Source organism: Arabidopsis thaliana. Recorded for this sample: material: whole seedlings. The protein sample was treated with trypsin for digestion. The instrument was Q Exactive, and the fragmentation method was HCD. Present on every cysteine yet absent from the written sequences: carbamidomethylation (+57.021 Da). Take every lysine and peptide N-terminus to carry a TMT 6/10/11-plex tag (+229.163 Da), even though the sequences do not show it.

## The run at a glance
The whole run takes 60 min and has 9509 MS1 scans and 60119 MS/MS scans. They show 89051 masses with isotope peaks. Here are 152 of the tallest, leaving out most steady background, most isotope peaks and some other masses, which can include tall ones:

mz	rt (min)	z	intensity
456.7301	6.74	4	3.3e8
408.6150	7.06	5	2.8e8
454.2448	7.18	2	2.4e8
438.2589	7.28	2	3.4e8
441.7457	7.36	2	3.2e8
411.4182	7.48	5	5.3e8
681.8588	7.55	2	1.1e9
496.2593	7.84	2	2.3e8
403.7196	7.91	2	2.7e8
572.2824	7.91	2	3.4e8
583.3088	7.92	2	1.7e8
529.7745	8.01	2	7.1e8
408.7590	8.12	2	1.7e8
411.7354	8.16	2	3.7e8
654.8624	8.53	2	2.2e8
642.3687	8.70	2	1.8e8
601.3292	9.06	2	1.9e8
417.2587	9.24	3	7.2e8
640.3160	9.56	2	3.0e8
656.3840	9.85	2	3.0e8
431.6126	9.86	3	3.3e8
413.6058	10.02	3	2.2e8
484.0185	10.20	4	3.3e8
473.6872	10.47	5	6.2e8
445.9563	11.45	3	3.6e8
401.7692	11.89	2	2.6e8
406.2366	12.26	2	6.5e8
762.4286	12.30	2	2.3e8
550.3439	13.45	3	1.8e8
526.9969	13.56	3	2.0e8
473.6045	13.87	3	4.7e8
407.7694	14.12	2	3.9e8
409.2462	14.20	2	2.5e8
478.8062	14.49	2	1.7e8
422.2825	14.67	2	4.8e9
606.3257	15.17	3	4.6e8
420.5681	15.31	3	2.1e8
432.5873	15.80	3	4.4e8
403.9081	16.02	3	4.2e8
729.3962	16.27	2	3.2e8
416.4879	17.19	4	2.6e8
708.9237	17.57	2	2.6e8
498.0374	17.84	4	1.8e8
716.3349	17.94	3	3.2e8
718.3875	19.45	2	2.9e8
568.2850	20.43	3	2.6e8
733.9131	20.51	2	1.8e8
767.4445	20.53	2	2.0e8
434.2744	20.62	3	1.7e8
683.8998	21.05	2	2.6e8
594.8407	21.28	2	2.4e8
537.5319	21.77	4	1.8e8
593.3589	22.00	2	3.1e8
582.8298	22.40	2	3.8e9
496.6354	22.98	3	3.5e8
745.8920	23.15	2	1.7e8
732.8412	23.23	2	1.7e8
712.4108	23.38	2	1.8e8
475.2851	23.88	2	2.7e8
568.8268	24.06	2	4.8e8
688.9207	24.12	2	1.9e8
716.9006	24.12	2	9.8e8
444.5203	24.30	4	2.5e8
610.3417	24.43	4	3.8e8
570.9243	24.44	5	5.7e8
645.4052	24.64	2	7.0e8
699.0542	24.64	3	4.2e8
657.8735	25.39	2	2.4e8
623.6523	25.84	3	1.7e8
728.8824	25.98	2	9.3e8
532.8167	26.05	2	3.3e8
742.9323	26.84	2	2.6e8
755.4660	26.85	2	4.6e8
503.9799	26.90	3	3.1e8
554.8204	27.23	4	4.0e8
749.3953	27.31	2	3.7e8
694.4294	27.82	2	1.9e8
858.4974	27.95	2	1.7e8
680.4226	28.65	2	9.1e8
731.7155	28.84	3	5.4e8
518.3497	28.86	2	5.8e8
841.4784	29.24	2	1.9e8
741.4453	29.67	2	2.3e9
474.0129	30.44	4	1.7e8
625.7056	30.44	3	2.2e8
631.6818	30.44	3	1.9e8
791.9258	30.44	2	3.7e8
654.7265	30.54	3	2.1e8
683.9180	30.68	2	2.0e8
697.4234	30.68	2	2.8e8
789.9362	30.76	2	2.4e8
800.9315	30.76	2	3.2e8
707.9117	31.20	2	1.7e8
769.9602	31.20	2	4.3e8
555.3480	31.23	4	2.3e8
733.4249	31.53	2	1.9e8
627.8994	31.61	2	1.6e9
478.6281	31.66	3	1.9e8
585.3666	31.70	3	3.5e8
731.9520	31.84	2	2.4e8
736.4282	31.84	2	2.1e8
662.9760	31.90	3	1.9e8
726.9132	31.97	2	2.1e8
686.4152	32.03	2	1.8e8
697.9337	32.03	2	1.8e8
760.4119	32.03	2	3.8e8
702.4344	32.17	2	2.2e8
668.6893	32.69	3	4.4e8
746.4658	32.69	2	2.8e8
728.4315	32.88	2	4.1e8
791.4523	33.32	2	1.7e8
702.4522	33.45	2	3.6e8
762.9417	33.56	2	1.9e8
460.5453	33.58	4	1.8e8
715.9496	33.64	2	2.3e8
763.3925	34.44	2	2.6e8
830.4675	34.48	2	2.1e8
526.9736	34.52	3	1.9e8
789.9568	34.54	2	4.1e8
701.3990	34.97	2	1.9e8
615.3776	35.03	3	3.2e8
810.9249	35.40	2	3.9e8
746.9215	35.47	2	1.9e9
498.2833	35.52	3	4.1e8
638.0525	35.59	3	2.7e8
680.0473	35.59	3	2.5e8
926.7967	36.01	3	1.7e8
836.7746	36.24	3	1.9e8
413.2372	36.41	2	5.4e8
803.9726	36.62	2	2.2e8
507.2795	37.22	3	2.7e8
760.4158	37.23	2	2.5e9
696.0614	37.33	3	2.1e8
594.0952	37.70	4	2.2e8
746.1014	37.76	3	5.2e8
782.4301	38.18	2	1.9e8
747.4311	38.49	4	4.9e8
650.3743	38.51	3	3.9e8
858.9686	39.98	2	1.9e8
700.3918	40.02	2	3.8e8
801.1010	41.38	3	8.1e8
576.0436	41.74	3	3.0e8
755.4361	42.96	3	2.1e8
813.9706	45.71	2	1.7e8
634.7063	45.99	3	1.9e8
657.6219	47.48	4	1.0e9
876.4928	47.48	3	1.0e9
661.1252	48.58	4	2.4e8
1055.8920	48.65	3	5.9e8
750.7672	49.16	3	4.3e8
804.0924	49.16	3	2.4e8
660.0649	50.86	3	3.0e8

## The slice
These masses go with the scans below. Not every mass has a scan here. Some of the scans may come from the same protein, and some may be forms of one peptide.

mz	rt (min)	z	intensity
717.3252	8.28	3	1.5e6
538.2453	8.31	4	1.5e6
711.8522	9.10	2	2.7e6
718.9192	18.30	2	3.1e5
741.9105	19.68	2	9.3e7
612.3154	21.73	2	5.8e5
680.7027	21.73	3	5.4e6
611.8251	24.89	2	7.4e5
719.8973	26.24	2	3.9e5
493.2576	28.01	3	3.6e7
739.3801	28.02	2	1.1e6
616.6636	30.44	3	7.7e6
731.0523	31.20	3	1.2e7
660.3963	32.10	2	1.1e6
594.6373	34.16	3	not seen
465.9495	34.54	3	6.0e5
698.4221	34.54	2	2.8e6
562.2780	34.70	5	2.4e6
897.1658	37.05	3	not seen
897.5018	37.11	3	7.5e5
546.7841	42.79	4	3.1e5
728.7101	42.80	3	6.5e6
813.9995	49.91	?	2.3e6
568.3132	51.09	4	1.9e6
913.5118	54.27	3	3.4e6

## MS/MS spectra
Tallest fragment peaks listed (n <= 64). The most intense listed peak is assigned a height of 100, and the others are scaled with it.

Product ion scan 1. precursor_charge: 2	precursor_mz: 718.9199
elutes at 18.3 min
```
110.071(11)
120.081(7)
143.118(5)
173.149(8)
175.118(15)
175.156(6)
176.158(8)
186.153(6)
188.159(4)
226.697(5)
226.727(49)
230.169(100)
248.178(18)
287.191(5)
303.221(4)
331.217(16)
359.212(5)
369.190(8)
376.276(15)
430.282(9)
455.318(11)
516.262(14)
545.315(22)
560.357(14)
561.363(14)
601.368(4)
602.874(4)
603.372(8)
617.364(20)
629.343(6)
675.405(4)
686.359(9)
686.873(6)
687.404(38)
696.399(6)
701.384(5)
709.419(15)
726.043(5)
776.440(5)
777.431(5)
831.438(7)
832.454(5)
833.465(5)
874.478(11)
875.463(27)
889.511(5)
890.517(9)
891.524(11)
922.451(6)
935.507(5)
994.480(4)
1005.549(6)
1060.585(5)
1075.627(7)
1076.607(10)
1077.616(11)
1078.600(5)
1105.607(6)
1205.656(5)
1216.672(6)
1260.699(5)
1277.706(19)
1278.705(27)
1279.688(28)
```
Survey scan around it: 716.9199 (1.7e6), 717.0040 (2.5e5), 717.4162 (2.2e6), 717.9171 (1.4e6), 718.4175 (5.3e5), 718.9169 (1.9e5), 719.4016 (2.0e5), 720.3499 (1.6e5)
Call: none found

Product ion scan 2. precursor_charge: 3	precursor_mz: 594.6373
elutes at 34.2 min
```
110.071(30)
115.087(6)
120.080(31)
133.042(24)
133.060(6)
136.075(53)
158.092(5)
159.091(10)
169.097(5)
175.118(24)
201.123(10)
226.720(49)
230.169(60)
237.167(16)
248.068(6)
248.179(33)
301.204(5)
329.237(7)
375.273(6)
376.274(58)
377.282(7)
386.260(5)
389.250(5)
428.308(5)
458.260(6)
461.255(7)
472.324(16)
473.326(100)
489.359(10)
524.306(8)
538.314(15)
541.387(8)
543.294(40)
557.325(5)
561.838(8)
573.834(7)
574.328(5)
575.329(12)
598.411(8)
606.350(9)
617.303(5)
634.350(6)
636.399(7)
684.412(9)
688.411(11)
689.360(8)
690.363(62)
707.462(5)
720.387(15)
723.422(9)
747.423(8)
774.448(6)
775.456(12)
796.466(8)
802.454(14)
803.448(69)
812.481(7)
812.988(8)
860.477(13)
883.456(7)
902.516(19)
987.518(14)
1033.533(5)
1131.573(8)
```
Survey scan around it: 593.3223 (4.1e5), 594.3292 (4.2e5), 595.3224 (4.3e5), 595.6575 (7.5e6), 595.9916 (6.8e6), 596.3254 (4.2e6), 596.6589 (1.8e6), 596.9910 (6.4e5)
Call: GSSSCTN[Deamidated]GLLWLTR
Est. probability: 80%
Peaks accounted for:
- y1, 175.118
- y3, 389.250
- y4, 575.329
- y5, 688.411
- b3, 461.255
- y1-NH3, 158.092
- y4-H2O, 557.325
- immonium C(cam), 133.042
- immonium W, 159.091
- intact tag, 230.169

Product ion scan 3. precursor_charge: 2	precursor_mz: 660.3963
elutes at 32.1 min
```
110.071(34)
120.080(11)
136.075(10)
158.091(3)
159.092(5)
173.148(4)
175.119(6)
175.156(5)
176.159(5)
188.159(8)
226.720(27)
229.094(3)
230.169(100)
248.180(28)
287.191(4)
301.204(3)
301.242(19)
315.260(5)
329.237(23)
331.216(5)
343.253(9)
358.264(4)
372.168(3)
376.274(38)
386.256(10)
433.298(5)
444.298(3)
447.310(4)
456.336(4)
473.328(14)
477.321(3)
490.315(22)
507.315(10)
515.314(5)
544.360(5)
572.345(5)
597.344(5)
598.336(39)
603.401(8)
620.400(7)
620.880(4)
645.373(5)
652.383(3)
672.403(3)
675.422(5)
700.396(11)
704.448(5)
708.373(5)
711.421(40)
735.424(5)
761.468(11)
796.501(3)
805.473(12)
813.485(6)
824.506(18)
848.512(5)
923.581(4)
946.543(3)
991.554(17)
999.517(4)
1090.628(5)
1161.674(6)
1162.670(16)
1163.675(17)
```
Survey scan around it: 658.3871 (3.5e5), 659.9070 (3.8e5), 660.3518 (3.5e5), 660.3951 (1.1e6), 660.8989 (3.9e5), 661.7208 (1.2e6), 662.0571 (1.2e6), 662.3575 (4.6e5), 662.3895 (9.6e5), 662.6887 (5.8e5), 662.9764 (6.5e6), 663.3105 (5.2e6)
Call: VWGQLMK
Est. probability: 99%
Peaks accounted for:
- y1, 376.274
- y2, 507.315
- y3, 620.400
- y5, 805.473
- y6, 991.554
- b1, 329.237
- b2, 515.314
- b3, 572.345
- b4, 700.396
- b5, 813.485
- y1-H2O, 358.264
- a1, 301.242
- a4, 672.403
- internal WGQ, 372.168
- immonium W, 159.092
- intact tag, 230.169

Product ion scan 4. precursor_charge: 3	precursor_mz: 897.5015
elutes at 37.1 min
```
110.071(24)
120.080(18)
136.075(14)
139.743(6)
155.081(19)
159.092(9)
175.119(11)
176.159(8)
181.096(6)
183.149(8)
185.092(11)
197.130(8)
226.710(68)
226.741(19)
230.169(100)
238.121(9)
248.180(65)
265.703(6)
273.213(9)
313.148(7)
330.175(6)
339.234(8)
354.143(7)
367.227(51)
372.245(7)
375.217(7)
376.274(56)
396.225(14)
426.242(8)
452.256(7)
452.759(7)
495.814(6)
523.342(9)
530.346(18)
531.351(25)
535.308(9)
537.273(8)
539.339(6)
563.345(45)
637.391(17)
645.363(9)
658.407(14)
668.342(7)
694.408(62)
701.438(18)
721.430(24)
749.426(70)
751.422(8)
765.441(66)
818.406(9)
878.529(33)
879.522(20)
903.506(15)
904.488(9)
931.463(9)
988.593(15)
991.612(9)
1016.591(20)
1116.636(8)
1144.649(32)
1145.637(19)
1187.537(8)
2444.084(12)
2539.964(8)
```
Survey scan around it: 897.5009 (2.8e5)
Call: HPVWPGIQPSAGQNLLAGGGFK via the M+1 peak
Est. probability: 98%
Peaks accounted for:
- y1, 376.274
- y2, 523.342
- y4, 637.391
- y5, 694.408
- y6, 765.441
- y7, 878.529
- y8, 991.612
- b1, 367.227
- b3, 563.345
- b4, 749.426
- b4++, 375.217
- b6, 903.506
- b6++, 452.256
- b7, 1016.591
- b8, 1144.649
- a1, 339.234
- a4, 721.430
- a7, 988.593
- a8, 1116.636
- internal PG, 155.081
- internal PS, 185.092
- internal PV, 197.130
- internal QPS, 313.148
- internal PGIQ, 396.225
- internal PVWPG, 537.273
- immonium H, 110.071
- immonium F, 120.080
- immonium W, 159.092
- intact tag, 230.169
- b6++ isotope, 452.759
- y7 isotope, 879.522
- b8 isotope, 1145.637

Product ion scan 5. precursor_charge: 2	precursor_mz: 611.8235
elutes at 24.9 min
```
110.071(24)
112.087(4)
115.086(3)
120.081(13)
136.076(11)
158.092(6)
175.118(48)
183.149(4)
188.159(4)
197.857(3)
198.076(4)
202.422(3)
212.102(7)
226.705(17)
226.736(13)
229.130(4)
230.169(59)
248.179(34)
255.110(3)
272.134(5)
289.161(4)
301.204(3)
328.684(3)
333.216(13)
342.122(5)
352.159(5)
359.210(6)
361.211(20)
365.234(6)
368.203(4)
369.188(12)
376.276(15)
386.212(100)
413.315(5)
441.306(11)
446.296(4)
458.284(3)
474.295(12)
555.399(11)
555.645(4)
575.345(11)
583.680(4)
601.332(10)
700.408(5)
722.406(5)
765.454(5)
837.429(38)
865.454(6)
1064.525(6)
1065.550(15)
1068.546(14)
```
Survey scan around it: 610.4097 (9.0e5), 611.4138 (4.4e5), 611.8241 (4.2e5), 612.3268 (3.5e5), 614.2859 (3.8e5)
Call: MLTFDPNR
Est. probability: 99%
Peaks accounted for:
- y1, 175.118
- y2, 289.161
- y3, 386.212
- b1, 361.211
- b2, 474.295
- b3, 575.345
- b4, 722.406
- b5, 837.429
- y1-NH3, 158.092
- y2-NH3, 272.134
- y3-H2O, 368.203
- y3-NH3, 369.188
- a1, 333.216
- a2, 446.296
- internal PN, 212.102
- immonium R-NH3, 112.087
- immonium F, 120.081
- intact tag, 230.169

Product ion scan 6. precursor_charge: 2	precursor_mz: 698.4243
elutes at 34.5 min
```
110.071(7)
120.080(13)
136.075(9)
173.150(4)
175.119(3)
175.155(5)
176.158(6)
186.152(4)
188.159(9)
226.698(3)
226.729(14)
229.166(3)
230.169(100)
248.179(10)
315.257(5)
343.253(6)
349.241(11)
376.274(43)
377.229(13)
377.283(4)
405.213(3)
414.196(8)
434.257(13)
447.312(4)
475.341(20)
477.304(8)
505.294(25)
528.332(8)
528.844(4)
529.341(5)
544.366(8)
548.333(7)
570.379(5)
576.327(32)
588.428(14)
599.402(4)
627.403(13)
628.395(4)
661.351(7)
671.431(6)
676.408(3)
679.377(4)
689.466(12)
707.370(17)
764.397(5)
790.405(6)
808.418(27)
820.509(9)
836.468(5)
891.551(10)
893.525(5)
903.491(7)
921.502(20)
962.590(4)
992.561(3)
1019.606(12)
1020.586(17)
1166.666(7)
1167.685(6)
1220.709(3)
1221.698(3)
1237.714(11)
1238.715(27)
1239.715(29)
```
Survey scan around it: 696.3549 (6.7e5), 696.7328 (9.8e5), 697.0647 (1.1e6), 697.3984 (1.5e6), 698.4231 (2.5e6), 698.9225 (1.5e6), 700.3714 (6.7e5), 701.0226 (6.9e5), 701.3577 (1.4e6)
Call: FGAAMTLVK
Est. probability: 99%
Peaks accounted for:
- y1, 376.274
- y2, 475.341
- y3, 588.428
- y4, 689.466
- y5, 820.509
- y6, 891.551
- y7, 962.590
- y8, 1019.606
- b2, 434.257
- b3, 505.294
- b4, 576.327
- b5, 707.370
- b6, 808.418
- b7, 921.502
- b6-H2O, 790.405
- b7-H2O, 903.491
- a1, 349.241
- a3, 477.304
- a4, 548.333
- a5, 679.377
- immonium F, 120.080
- intact tag, 230.169
- y1 isotope, 377.283

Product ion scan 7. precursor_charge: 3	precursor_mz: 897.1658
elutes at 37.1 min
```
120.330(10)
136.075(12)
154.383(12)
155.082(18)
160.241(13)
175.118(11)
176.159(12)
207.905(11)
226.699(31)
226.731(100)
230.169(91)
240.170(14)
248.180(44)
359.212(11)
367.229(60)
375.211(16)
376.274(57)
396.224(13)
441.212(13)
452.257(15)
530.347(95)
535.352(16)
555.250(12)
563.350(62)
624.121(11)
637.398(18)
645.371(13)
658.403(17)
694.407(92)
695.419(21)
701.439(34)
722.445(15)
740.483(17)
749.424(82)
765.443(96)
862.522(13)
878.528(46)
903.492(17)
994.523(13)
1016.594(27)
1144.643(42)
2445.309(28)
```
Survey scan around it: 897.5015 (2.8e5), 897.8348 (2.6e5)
Call: HPVWPGIQPSAGQNLLAGGGFK
Est. probability: 99%
Peaks accounted for:
- y1, 376.274
- y4, 637.398
- y5, 694.407
- y6, 765.443
- y7, 878.528
- b1, 367.229
- b3, 563.350
- b4, 749.424
- b4++, 375.211
- b6, 903.492
- b6++, 452.257
- b7, 1016.594
- b8, 1144.643
- a3, 535.352
- internal PG, 155.082
- internal PGIQ, 396.224
- internal PSAGQ, 441.212
- internal PSAGQN, 555.250
- intact tag, 230.169
- y5 isotope, 695.419

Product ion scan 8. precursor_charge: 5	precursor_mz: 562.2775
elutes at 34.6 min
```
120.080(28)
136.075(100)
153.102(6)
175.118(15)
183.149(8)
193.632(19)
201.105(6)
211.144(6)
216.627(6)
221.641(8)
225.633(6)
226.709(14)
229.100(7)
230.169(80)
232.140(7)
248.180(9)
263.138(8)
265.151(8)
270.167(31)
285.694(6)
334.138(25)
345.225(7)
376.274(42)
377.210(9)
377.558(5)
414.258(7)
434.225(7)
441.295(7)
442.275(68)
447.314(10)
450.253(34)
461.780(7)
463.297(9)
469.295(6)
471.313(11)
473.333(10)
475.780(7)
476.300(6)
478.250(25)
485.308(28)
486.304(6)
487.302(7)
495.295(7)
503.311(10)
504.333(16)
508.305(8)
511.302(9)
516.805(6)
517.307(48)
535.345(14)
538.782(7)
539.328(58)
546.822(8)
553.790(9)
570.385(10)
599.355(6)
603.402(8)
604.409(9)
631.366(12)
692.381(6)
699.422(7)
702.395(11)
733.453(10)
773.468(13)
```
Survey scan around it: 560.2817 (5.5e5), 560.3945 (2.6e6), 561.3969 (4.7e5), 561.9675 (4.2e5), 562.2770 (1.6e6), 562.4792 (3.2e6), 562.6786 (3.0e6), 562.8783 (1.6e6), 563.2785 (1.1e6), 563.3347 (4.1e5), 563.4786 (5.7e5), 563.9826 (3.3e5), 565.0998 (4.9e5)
Call: none found

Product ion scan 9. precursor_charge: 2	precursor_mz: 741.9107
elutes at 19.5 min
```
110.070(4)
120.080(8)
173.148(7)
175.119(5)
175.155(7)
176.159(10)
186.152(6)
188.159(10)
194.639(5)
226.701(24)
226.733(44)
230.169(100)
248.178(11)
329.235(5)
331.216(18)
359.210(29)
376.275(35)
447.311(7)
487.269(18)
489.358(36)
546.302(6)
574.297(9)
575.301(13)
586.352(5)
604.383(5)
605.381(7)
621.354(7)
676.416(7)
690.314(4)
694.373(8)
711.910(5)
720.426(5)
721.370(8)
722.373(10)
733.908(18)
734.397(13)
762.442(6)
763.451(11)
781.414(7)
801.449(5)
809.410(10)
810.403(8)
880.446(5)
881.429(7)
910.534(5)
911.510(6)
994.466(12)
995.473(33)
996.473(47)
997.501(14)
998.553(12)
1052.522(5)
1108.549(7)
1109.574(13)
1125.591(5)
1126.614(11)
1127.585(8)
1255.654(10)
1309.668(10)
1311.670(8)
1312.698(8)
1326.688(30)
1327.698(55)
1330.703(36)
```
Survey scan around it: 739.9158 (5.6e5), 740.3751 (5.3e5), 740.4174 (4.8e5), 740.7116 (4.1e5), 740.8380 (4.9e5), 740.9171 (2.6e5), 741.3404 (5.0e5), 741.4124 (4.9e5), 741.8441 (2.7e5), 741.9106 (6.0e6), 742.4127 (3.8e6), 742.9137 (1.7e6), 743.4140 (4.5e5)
Call: EQSFSADLK
Est. probability: 99%
Peaks accounted for:
- y1, 376.275
- y2, 489.358
- y3, 604.383
- y5, 762.442
- b1, 359.210
- b2, 487.269
- b3, 574.297
- b4, 721.370
- b7, 994.466
- a1, 331.216
- a3, 546.302
- immonium F, 120.080
- intact tag, 230.169

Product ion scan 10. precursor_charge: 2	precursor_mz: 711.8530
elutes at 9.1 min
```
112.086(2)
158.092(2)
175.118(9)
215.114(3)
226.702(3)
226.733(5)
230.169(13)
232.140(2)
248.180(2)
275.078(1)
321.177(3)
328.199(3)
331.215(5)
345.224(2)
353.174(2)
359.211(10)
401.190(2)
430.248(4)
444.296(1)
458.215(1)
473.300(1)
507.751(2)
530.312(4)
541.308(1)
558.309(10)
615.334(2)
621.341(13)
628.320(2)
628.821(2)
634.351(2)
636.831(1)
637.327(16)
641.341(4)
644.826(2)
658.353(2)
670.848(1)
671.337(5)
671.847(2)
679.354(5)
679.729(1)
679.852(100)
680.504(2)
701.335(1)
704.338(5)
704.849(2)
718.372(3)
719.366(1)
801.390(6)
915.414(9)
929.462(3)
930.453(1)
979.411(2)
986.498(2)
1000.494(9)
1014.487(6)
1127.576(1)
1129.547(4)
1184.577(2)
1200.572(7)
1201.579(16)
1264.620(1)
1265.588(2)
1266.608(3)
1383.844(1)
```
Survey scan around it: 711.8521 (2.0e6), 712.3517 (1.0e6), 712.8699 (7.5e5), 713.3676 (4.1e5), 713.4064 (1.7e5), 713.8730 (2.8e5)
Call: EAQM[Oxidation]CNVLGR
Est. probability: 99%
Peaks accounted for:
- y1, 175.118
- y2, 232.140
- y3, 345.224
- y4, 444.296
- y6, 718.372
- b1, 359.211
- b2, 430.248
- b3, 558.309
- b6, 979.411
- y1-NH3, 158.092
- y2-NH3, 215.114
- y3-NH3, 328.199
- y5-NH3, 541.308
- y6-NH3, 701.335
- y8-CH4SO, 929.462
- y9-CH4SO, 1000.494
- b4-CH4SO, 641.341
- b6-CH4SO, 915.414
- b7-CH4SO, 1014.487
- b8-CH4SO, 1127.576
- b9-CH4SO, 1184.577
- a1, 331.215
- a3, 530.312
- parent-CH4SO++, 679.852
- immonium R-NH3, 112.086
- intact tag, 230.169
- y6 isotope, 719.366
- y8-CH4SO isotope, 930.453

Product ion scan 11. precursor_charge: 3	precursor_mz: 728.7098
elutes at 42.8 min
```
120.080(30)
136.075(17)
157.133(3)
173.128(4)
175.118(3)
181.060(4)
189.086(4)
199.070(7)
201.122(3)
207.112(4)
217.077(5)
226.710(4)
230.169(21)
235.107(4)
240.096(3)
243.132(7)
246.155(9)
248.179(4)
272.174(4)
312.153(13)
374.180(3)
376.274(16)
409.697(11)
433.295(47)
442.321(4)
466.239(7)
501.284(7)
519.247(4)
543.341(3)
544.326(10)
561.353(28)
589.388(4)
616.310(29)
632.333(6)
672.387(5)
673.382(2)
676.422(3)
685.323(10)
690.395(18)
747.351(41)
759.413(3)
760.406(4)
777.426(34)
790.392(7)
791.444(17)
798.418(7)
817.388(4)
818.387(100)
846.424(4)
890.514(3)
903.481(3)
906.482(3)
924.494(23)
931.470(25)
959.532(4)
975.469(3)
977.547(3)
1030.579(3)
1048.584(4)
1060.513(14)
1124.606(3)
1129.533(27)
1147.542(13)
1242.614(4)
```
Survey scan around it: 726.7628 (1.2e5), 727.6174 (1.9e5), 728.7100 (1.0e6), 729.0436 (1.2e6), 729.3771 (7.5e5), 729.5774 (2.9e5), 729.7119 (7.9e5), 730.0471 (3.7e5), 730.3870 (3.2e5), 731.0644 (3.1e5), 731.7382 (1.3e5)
Call: GVDDMALESLFSEQGK
Est. probability: 99%
Peaks accounted for:
- y1, 376.274
- y2, 433.295
- y3, 561.353
- y4, 690.395
- y5, 777.426
- y6, 924.494
- y8, 1124.606
- b3, 501.284
- b4, 616.310
- b5, 747.351
- b6, 818.387
- b7, 931.470
- b8, 1060.513
- b9, 1147.542
- y3-H2O, 543.341
- y3-NH3, 544.326
- y4-H2O, 672.387
- y5-H2O, 759.413
- y5-NH3, 760.406
- y6-H2O, 906.482
- b9-H2O, 1129.533
- b10-H2O, 1242.614
- a6, 790.392
- a7, 903.481
- internal SL-CO, 173.128
- internal ES-CO, 189.086
- internal ES-H2O, 199.070
- internal SL, 201.122
- internal FS-CO, 207.112
- internal ES, 217.077
- internal FS, 235.107
- internal LE, 243.132
- immonium F, 120.080
- intact tag, 230.169
- y4-H2O isotope, 673.382

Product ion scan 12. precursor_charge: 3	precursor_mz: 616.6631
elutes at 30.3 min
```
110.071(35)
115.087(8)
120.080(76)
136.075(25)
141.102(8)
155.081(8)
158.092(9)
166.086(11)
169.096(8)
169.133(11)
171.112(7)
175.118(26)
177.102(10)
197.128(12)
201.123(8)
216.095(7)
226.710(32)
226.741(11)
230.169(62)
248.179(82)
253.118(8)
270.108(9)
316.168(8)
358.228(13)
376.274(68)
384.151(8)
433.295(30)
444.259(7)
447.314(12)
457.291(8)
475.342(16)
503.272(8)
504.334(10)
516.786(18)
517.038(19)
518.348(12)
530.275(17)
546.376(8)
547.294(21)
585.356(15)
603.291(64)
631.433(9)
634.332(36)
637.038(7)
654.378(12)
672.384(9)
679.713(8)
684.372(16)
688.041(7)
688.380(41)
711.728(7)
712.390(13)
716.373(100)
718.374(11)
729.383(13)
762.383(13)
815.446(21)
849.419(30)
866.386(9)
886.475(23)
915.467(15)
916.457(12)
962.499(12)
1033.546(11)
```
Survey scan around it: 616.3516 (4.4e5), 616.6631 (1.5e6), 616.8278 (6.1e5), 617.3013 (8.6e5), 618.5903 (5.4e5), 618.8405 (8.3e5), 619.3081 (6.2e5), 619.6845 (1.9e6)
Call: DGSGGIVALSQSPFAGR
Est. probability: 99%
Peaks accounted for:
- y1, 175.118
- y5, 547.294
- y6, 634.332
- y7, 762.383
- y8, 849.419
- y9, 962.499
- y10, 1033.546
- b5, 603.291
- b6, 716.373
- b7, 815.446
- b8, 886.475
- y1-NH3, 158.092
- y5-NH3, 530.275
- a6, 688.380
- internal PFA, 316.168
- immonium F, 120.080
- intact tag, 230.169

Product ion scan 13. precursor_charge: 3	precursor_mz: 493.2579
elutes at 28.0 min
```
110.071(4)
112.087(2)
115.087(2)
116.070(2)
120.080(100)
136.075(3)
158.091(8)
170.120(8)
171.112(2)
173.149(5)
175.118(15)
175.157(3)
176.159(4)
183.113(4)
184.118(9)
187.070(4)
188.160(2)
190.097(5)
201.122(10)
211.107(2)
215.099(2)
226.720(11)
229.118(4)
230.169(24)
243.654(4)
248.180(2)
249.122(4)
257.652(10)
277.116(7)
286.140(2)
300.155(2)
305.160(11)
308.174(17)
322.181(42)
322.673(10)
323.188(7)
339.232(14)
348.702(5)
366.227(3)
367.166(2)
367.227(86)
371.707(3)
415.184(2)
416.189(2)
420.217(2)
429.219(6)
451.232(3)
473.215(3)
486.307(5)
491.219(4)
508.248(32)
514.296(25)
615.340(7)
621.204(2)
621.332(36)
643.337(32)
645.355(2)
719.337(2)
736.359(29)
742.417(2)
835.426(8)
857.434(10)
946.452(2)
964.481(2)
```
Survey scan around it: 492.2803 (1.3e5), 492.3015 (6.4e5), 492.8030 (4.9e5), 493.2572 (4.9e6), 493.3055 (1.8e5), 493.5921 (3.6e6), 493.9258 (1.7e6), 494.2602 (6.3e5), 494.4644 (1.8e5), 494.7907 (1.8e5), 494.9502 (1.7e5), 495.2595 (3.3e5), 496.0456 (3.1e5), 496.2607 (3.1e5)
Call: HFEVDLGEFR
Est. probability: 99%
Peaks accounted for:
- y1, 175.118
- y3, 451.232
- y4, 508.248
- y5, 621.332
- y6, 736.359
- y7, 835.426
- b1, 367.227
- b1++, 184.118
- b2, 514.296
- b2++, 257.652
- b3, 643.337
- b4++, 371.707
- b5, 857.434
- b5++, 429.219
- y1-NH3, 158.091
- y2-NH3, 305.160
- y4-NH3, 491.219
- y6-NH3, 719.337
- y8-H2O, 946.452
- b5-H2O++, 420.217
- a1, 339.232
- a3, 615.340
- internal LG, 171.112
- internal GE, 187.070
- internal EV-CO, 201.122
- internal EV-H2O, 211.107
- internal VD, 215.099
- internal EV, 229.118
- internal FE-CO, 249.122
- internal FE, 277.116
- internal DLG, 286.140
- internal LGE, 300.155
- internal DLGE, 415.184
- immonium H, 110.071
- immonium R-NH3, 112.087
- immonium F, 120.080
- intact tag, 230.169

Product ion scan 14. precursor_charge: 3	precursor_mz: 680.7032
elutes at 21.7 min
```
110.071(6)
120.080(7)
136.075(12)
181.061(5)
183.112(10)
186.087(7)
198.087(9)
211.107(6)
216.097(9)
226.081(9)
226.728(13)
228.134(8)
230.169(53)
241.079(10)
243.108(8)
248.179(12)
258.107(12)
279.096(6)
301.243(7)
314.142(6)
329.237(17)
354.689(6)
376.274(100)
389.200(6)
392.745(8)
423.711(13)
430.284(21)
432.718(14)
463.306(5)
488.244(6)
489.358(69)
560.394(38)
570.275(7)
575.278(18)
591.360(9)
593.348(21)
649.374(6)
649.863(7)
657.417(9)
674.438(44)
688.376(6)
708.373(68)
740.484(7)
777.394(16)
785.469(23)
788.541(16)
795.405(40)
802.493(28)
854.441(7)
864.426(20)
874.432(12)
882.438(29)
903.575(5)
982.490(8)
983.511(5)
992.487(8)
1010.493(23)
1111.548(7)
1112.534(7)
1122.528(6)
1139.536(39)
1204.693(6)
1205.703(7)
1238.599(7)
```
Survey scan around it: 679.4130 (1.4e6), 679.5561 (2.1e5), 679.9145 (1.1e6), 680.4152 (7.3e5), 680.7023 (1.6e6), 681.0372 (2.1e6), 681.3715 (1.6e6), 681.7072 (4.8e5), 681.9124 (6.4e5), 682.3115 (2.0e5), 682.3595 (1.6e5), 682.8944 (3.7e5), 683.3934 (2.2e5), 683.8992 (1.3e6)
Call: VTYDSSQEVQNAIK
Est. probability: 99%
Peaks accounted for:
- y1, 376.274
- y2, 489.358
- y3, 560.394
- y4, 674.438
- y5, 802.493
- b1, 329.237
- b2, 430.284
- b3, 593.348
- b4, 708.373
- b5, 795.405
- b6, 882.438
- b7, 1010.493
- b8, 1139.536
- b9, 1238.599
- y5-NH3, 785.469
- b5-H2O, 777.394
- b6-H2O, 864.426
- b7-H2O, 992.487
- a1, 301.243
- a6, 854.441
- a7, 982.490
- a8, 1111.548
- internal NA, 186.087
- internal SQ-H2O, 198.087
- internal SQ, 216.097
- internal VQ, 228.134
- internal QN, 243.108
- internal QE, 258.107
- internal YD, 279.096
- internal QNA, 314.142
- immonium Y, 136.075
- intact tag, 230.169
- a8 isotope, 1112.534

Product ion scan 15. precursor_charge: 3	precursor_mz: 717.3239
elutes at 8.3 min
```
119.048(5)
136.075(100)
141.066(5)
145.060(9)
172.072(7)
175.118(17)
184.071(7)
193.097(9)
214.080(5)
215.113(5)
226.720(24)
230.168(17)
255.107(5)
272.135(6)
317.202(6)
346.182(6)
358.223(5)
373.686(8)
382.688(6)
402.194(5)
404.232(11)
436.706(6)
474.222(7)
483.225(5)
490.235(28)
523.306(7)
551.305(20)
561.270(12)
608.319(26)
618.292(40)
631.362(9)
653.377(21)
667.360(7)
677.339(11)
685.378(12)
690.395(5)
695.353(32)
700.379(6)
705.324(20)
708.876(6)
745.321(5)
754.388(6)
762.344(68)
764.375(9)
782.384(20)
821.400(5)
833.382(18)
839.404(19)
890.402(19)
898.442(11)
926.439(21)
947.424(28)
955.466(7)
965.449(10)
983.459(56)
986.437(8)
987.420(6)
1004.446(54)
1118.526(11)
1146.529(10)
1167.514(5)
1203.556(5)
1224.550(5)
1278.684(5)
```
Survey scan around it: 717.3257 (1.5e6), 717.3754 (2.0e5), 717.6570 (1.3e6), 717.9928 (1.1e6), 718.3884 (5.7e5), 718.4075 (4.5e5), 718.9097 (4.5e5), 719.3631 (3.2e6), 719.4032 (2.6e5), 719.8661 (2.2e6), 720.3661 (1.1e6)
Call: SSFGSSGSGYGGGAGSGAGSGNR
Est. probability: 99%
Peaks accounted for:
- y1, 175.118
- y3, 346.182
- y5, 490.235
- y6, 561.270
- y7, 618.292
- y8, 705.324
- y9, 762.344
- y10, 833.382
- y11, 890.402
- y12, 947.424
- y12++, 474.222
- y13, 1004.446
- y14, 1167.514
- b1, 317.202
- b2, 404.232
- b3, 551.305
- b4, 608.319
- b5, 695.353
- b6, 782.384
- b7, 839.404
- b8, 926.439
- b9, 983.459
- b10, 1146.529
- y2-NH3, 272.135
- y9-NH3, 745.321
- y13-H2O, 986.437
- y13-NH3, 987.420
- b5-H2O, 677.339
- b6-H2O, 764.375
- b7-H2O, 821.400
- b9-H2O, 965.449
- a3, 523.306
- a5, 667.360
- a6, 754.388
- a8, 898.442
- a9, 955.466
- a10, 1118.526
- internal GS, 145.060
- internal GN, 172.072
- immonium Y, 136.075
- intact tag, 230.168

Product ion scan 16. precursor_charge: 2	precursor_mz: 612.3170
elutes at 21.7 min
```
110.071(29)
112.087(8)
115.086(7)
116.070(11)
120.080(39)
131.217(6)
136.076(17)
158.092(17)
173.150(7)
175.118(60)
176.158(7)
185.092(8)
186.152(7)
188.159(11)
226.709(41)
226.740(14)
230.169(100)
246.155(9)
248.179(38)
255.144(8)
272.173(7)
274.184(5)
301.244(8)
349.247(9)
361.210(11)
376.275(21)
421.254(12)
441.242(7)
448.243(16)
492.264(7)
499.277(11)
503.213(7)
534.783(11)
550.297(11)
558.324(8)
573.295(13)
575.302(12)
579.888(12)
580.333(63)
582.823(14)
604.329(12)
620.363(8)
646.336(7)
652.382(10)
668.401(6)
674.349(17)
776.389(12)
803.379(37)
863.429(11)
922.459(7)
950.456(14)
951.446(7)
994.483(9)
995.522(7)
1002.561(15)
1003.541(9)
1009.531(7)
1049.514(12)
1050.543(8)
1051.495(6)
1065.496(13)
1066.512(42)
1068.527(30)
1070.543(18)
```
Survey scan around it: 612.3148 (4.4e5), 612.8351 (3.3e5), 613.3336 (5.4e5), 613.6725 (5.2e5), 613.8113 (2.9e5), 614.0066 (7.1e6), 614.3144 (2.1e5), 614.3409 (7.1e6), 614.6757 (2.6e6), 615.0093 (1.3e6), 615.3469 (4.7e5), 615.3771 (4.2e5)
Call: MSPEEFVR
Est. probability: 99%
Peaks accounted for:
- y1, 175.118
- y2, 274.184
- y3, 421.254
- y4, 550.297
- y6, 776.389
- y7, 863.429
- b1, 361.210
- b2, 448.243
- b5, 803.379
- b6, 950.456
- b7, 1049.514
- y1-NH3, 158.092
- a6, 922.459
- internal PEEF, 503.213
- immonium R-NH3, 112.087
- immonium F, 120.080
- intact tag, 230.169
- b6 isotope, 951.446

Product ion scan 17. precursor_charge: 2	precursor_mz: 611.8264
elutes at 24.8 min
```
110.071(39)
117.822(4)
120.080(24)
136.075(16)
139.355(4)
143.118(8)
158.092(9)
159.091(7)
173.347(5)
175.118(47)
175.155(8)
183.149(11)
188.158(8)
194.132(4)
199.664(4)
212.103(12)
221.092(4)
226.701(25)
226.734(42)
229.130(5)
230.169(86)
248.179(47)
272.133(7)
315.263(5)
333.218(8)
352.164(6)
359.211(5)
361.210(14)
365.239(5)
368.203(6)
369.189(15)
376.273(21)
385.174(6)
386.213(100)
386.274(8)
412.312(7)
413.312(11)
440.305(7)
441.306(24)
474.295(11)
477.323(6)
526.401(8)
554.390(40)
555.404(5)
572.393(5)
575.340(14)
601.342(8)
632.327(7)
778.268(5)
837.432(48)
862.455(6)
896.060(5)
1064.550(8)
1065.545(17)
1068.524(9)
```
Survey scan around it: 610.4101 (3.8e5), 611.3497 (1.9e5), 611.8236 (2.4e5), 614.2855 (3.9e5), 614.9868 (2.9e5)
Same precursor as scan 5 and at about the same time. The peaks in common include scan 5's b1, b2, b3, b5, y1 and y3.
Call: MLTFDPNR
Est. probability: 99%
Peaks accounted for:
- y1, 175.118
- y3, 386.213
- b1, 361.210
- b2, 474.295
- b3, 575.340
- b5, 837.432
- y1-NH3, 158.092
- y2-NH3, 272.133
- y3-H2O, 368.203
- y3-NH3, 369.189
- a1, 333.218
- immonium F, 120.080
- intact tag, 230.169

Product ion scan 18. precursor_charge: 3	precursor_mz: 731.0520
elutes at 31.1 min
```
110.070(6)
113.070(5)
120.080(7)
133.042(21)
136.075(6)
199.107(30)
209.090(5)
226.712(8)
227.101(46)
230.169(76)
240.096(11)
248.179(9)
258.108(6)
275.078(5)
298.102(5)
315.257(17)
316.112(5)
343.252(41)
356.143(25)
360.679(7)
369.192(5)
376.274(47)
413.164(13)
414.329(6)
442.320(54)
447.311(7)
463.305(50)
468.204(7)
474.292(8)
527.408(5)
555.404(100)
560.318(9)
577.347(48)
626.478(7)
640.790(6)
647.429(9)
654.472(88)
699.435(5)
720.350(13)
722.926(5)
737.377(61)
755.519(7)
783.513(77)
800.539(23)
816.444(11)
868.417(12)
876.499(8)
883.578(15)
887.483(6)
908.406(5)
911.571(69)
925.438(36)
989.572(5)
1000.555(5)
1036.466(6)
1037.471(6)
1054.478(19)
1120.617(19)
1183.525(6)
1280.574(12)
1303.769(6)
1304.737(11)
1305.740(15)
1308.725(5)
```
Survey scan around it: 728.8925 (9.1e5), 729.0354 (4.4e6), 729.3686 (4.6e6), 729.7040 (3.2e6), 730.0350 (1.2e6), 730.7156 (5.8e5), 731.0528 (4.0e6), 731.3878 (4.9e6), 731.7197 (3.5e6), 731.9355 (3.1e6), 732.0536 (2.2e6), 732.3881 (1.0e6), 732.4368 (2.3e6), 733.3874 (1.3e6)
Call: LVLVEQPEEGMCNSK
Est. probability: 99%
Peaks accounted for:
- y1, 376.274
- y2, 463.305
- y3, 577.347
- y4, 737.377
- y4++, 369.192
- y5, 868.417
- y6, 925.438
- y7, 1054.478
- y8, 1183.525
- y9, 1280.574
- y9++, 640.790
- b1, 343.252
- b2, 442.320
- b3, 555.404
- b4, 654.472
- b5, 783.513
- b6, 911.571
- y3-NH3, 560.318
- y4-NH3, 720.350
- y4-NH3++, 360.679
- y6-NH3, 908.406
- y7-H2O, 1036.466
- a1, 315.257
- a2, 414.329
- a3, 527.408
- a4, 626.478
- a5, 755.519
- a6, 883.578
- internal PE-CO, 199.107
- internal PE-H2O, 209.090
- internal PE, 227.101
- internal EQ-H2O, 240.096
- internal EQ, 258.108
- internal CN, 275.078
- internal EEG-H2O, 298.102
- internal EEG, 316.112
- internal PEE, 356.143
- internal PEEG, 413.164
- immonium C(cam), 133.042
- intact tag, 230.169
- y7-H2O isotope, 1037.471
Probably mixed in: LMLNDAISK (2+, m/z 731.94): b2 474.292, y4 647.429, b5 816.444, y6 876.499, b6 887.483, y7 989.572, b7 1000.555, y8 1120.617

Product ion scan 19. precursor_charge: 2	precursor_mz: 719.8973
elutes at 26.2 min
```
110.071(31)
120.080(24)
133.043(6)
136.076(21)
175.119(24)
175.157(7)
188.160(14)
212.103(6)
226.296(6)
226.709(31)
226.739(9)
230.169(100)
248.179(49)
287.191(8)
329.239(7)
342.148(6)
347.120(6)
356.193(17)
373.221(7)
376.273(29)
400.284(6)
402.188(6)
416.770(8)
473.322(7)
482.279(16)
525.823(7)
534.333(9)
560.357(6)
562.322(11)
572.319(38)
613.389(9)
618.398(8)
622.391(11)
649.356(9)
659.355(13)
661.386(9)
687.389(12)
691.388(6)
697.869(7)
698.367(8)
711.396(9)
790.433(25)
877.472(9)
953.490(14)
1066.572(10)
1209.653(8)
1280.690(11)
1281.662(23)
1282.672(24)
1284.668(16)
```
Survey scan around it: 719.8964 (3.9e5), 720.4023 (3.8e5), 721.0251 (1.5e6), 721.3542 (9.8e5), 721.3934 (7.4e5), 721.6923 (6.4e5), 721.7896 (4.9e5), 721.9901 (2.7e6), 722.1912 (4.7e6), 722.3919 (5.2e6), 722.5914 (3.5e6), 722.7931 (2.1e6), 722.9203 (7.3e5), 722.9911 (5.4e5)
Call: GQFVEYIPTR
Est. probability: 99%
Peaks accounted for:
- y1, 175.119
- y3, 373.221
- y5, 649.356
- y7, 877.472
- b1, 287.191
- b3, 562.322
- b4, 661.386
- b5, 790.433
- b6, 953.490
- b7, 1066.572
- y3-NH3, 356.193
- a3, 534.333
- parent-NH3++, 711.396
- immonium F, 120.080
- immonium Y, 136.076
- intact tag, 230.169

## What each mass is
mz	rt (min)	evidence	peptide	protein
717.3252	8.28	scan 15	SSFGSSGSGYGGGAGSGAGSGNR	a variant or close relative of CP29B
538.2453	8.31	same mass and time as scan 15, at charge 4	SSFGSSGSGYGGGAGSGAGSGNR	a variant or close relative of CP29B
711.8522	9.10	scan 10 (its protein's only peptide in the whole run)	EAQM[Oxidation]CNVLGR	TMN9 (rests on one peptide)
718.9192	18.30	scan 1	unlabelled	-
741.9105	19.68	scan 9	EQSFSADLK	CP29B
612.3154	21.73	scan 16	MSPEEFVR	AFPH2
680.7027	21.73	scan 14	VTYDSSQEVQNAIK	CP29B
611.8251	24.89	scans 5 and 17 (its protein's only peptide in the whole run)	MLTFDPNR	MPK3 (rests on one peptide)
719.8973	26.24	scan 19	GQFVEYIPTR	DIM
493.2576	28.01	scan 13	HFEVDLGEFR	DIM
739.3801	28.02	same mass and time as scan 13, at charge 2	HFEVDLGEFR	DIM
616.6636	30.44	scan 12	DGSGGIVALSQSPFAGR	AFPH2
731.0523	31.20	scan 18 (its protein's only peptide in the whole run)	LVLVEQPEEGMCNSK	hypothetical protein (A0A178V108) (rests on one peptide)
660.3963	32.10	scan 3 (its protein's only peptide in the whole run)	VWGQLMK	Cytosolic IMP-GMP specific 5-nucleotidase, putative (Q8RWN4) (rests on one peptide)
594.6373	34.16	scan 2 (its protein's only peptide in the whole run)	GSSSCTN[Deamidated]GLLWLTR (uncertain)	GLTP1, if the peptide is right (rests on one peptide)
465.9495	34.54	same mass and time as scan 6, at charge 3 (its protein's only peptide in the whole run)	FGAAMTLVK	GLTP1 (rests on one peptide)
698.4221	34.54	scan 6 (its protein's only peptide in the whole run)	FGAAMTLVK	GLTP1 (rests on one peptide)
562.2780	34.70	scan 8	unlabelled	-
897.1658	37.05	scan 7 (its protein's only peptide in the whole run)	HPVWPGIQPSAGQNLLAGGGFK	hypothetical protein (A0A7G2DU49) (rests on one peptide)
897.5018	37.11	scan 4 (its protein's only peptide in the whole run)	HPVWPGIQPSAGQNLLAGGGFK via the M+1 peak	hypothetical protein (A0A7G2DU49) (rests on one peptide)
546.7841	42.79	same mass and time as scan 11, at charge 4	GVDDMALESLFSEQGK	CP29B
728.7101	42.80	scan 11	GVDDMALESLFSEQGK	CP29B
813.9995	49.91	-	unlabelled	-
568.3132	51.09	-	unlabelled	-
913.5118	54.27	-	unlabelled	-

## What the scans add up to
- Scans 9, 11, 14 and 15: 4 peptides of RNA-binding protein CP29B, chloroplastic (CP29B, Q9ZUU4) or of its close relatives.
- Scans 12 and 16: 2 peptides of AFP homolog 2 (AFPH2, Q9SV55). These scans cover residues 276-292 and 396-403 of its 425 residues.
- Scans 13 and 19: 2 peptides of Delta(24)-sterol reductase (DIM, Q39085). These scans cover residues 107-116 and 324-333 of its 561 residues.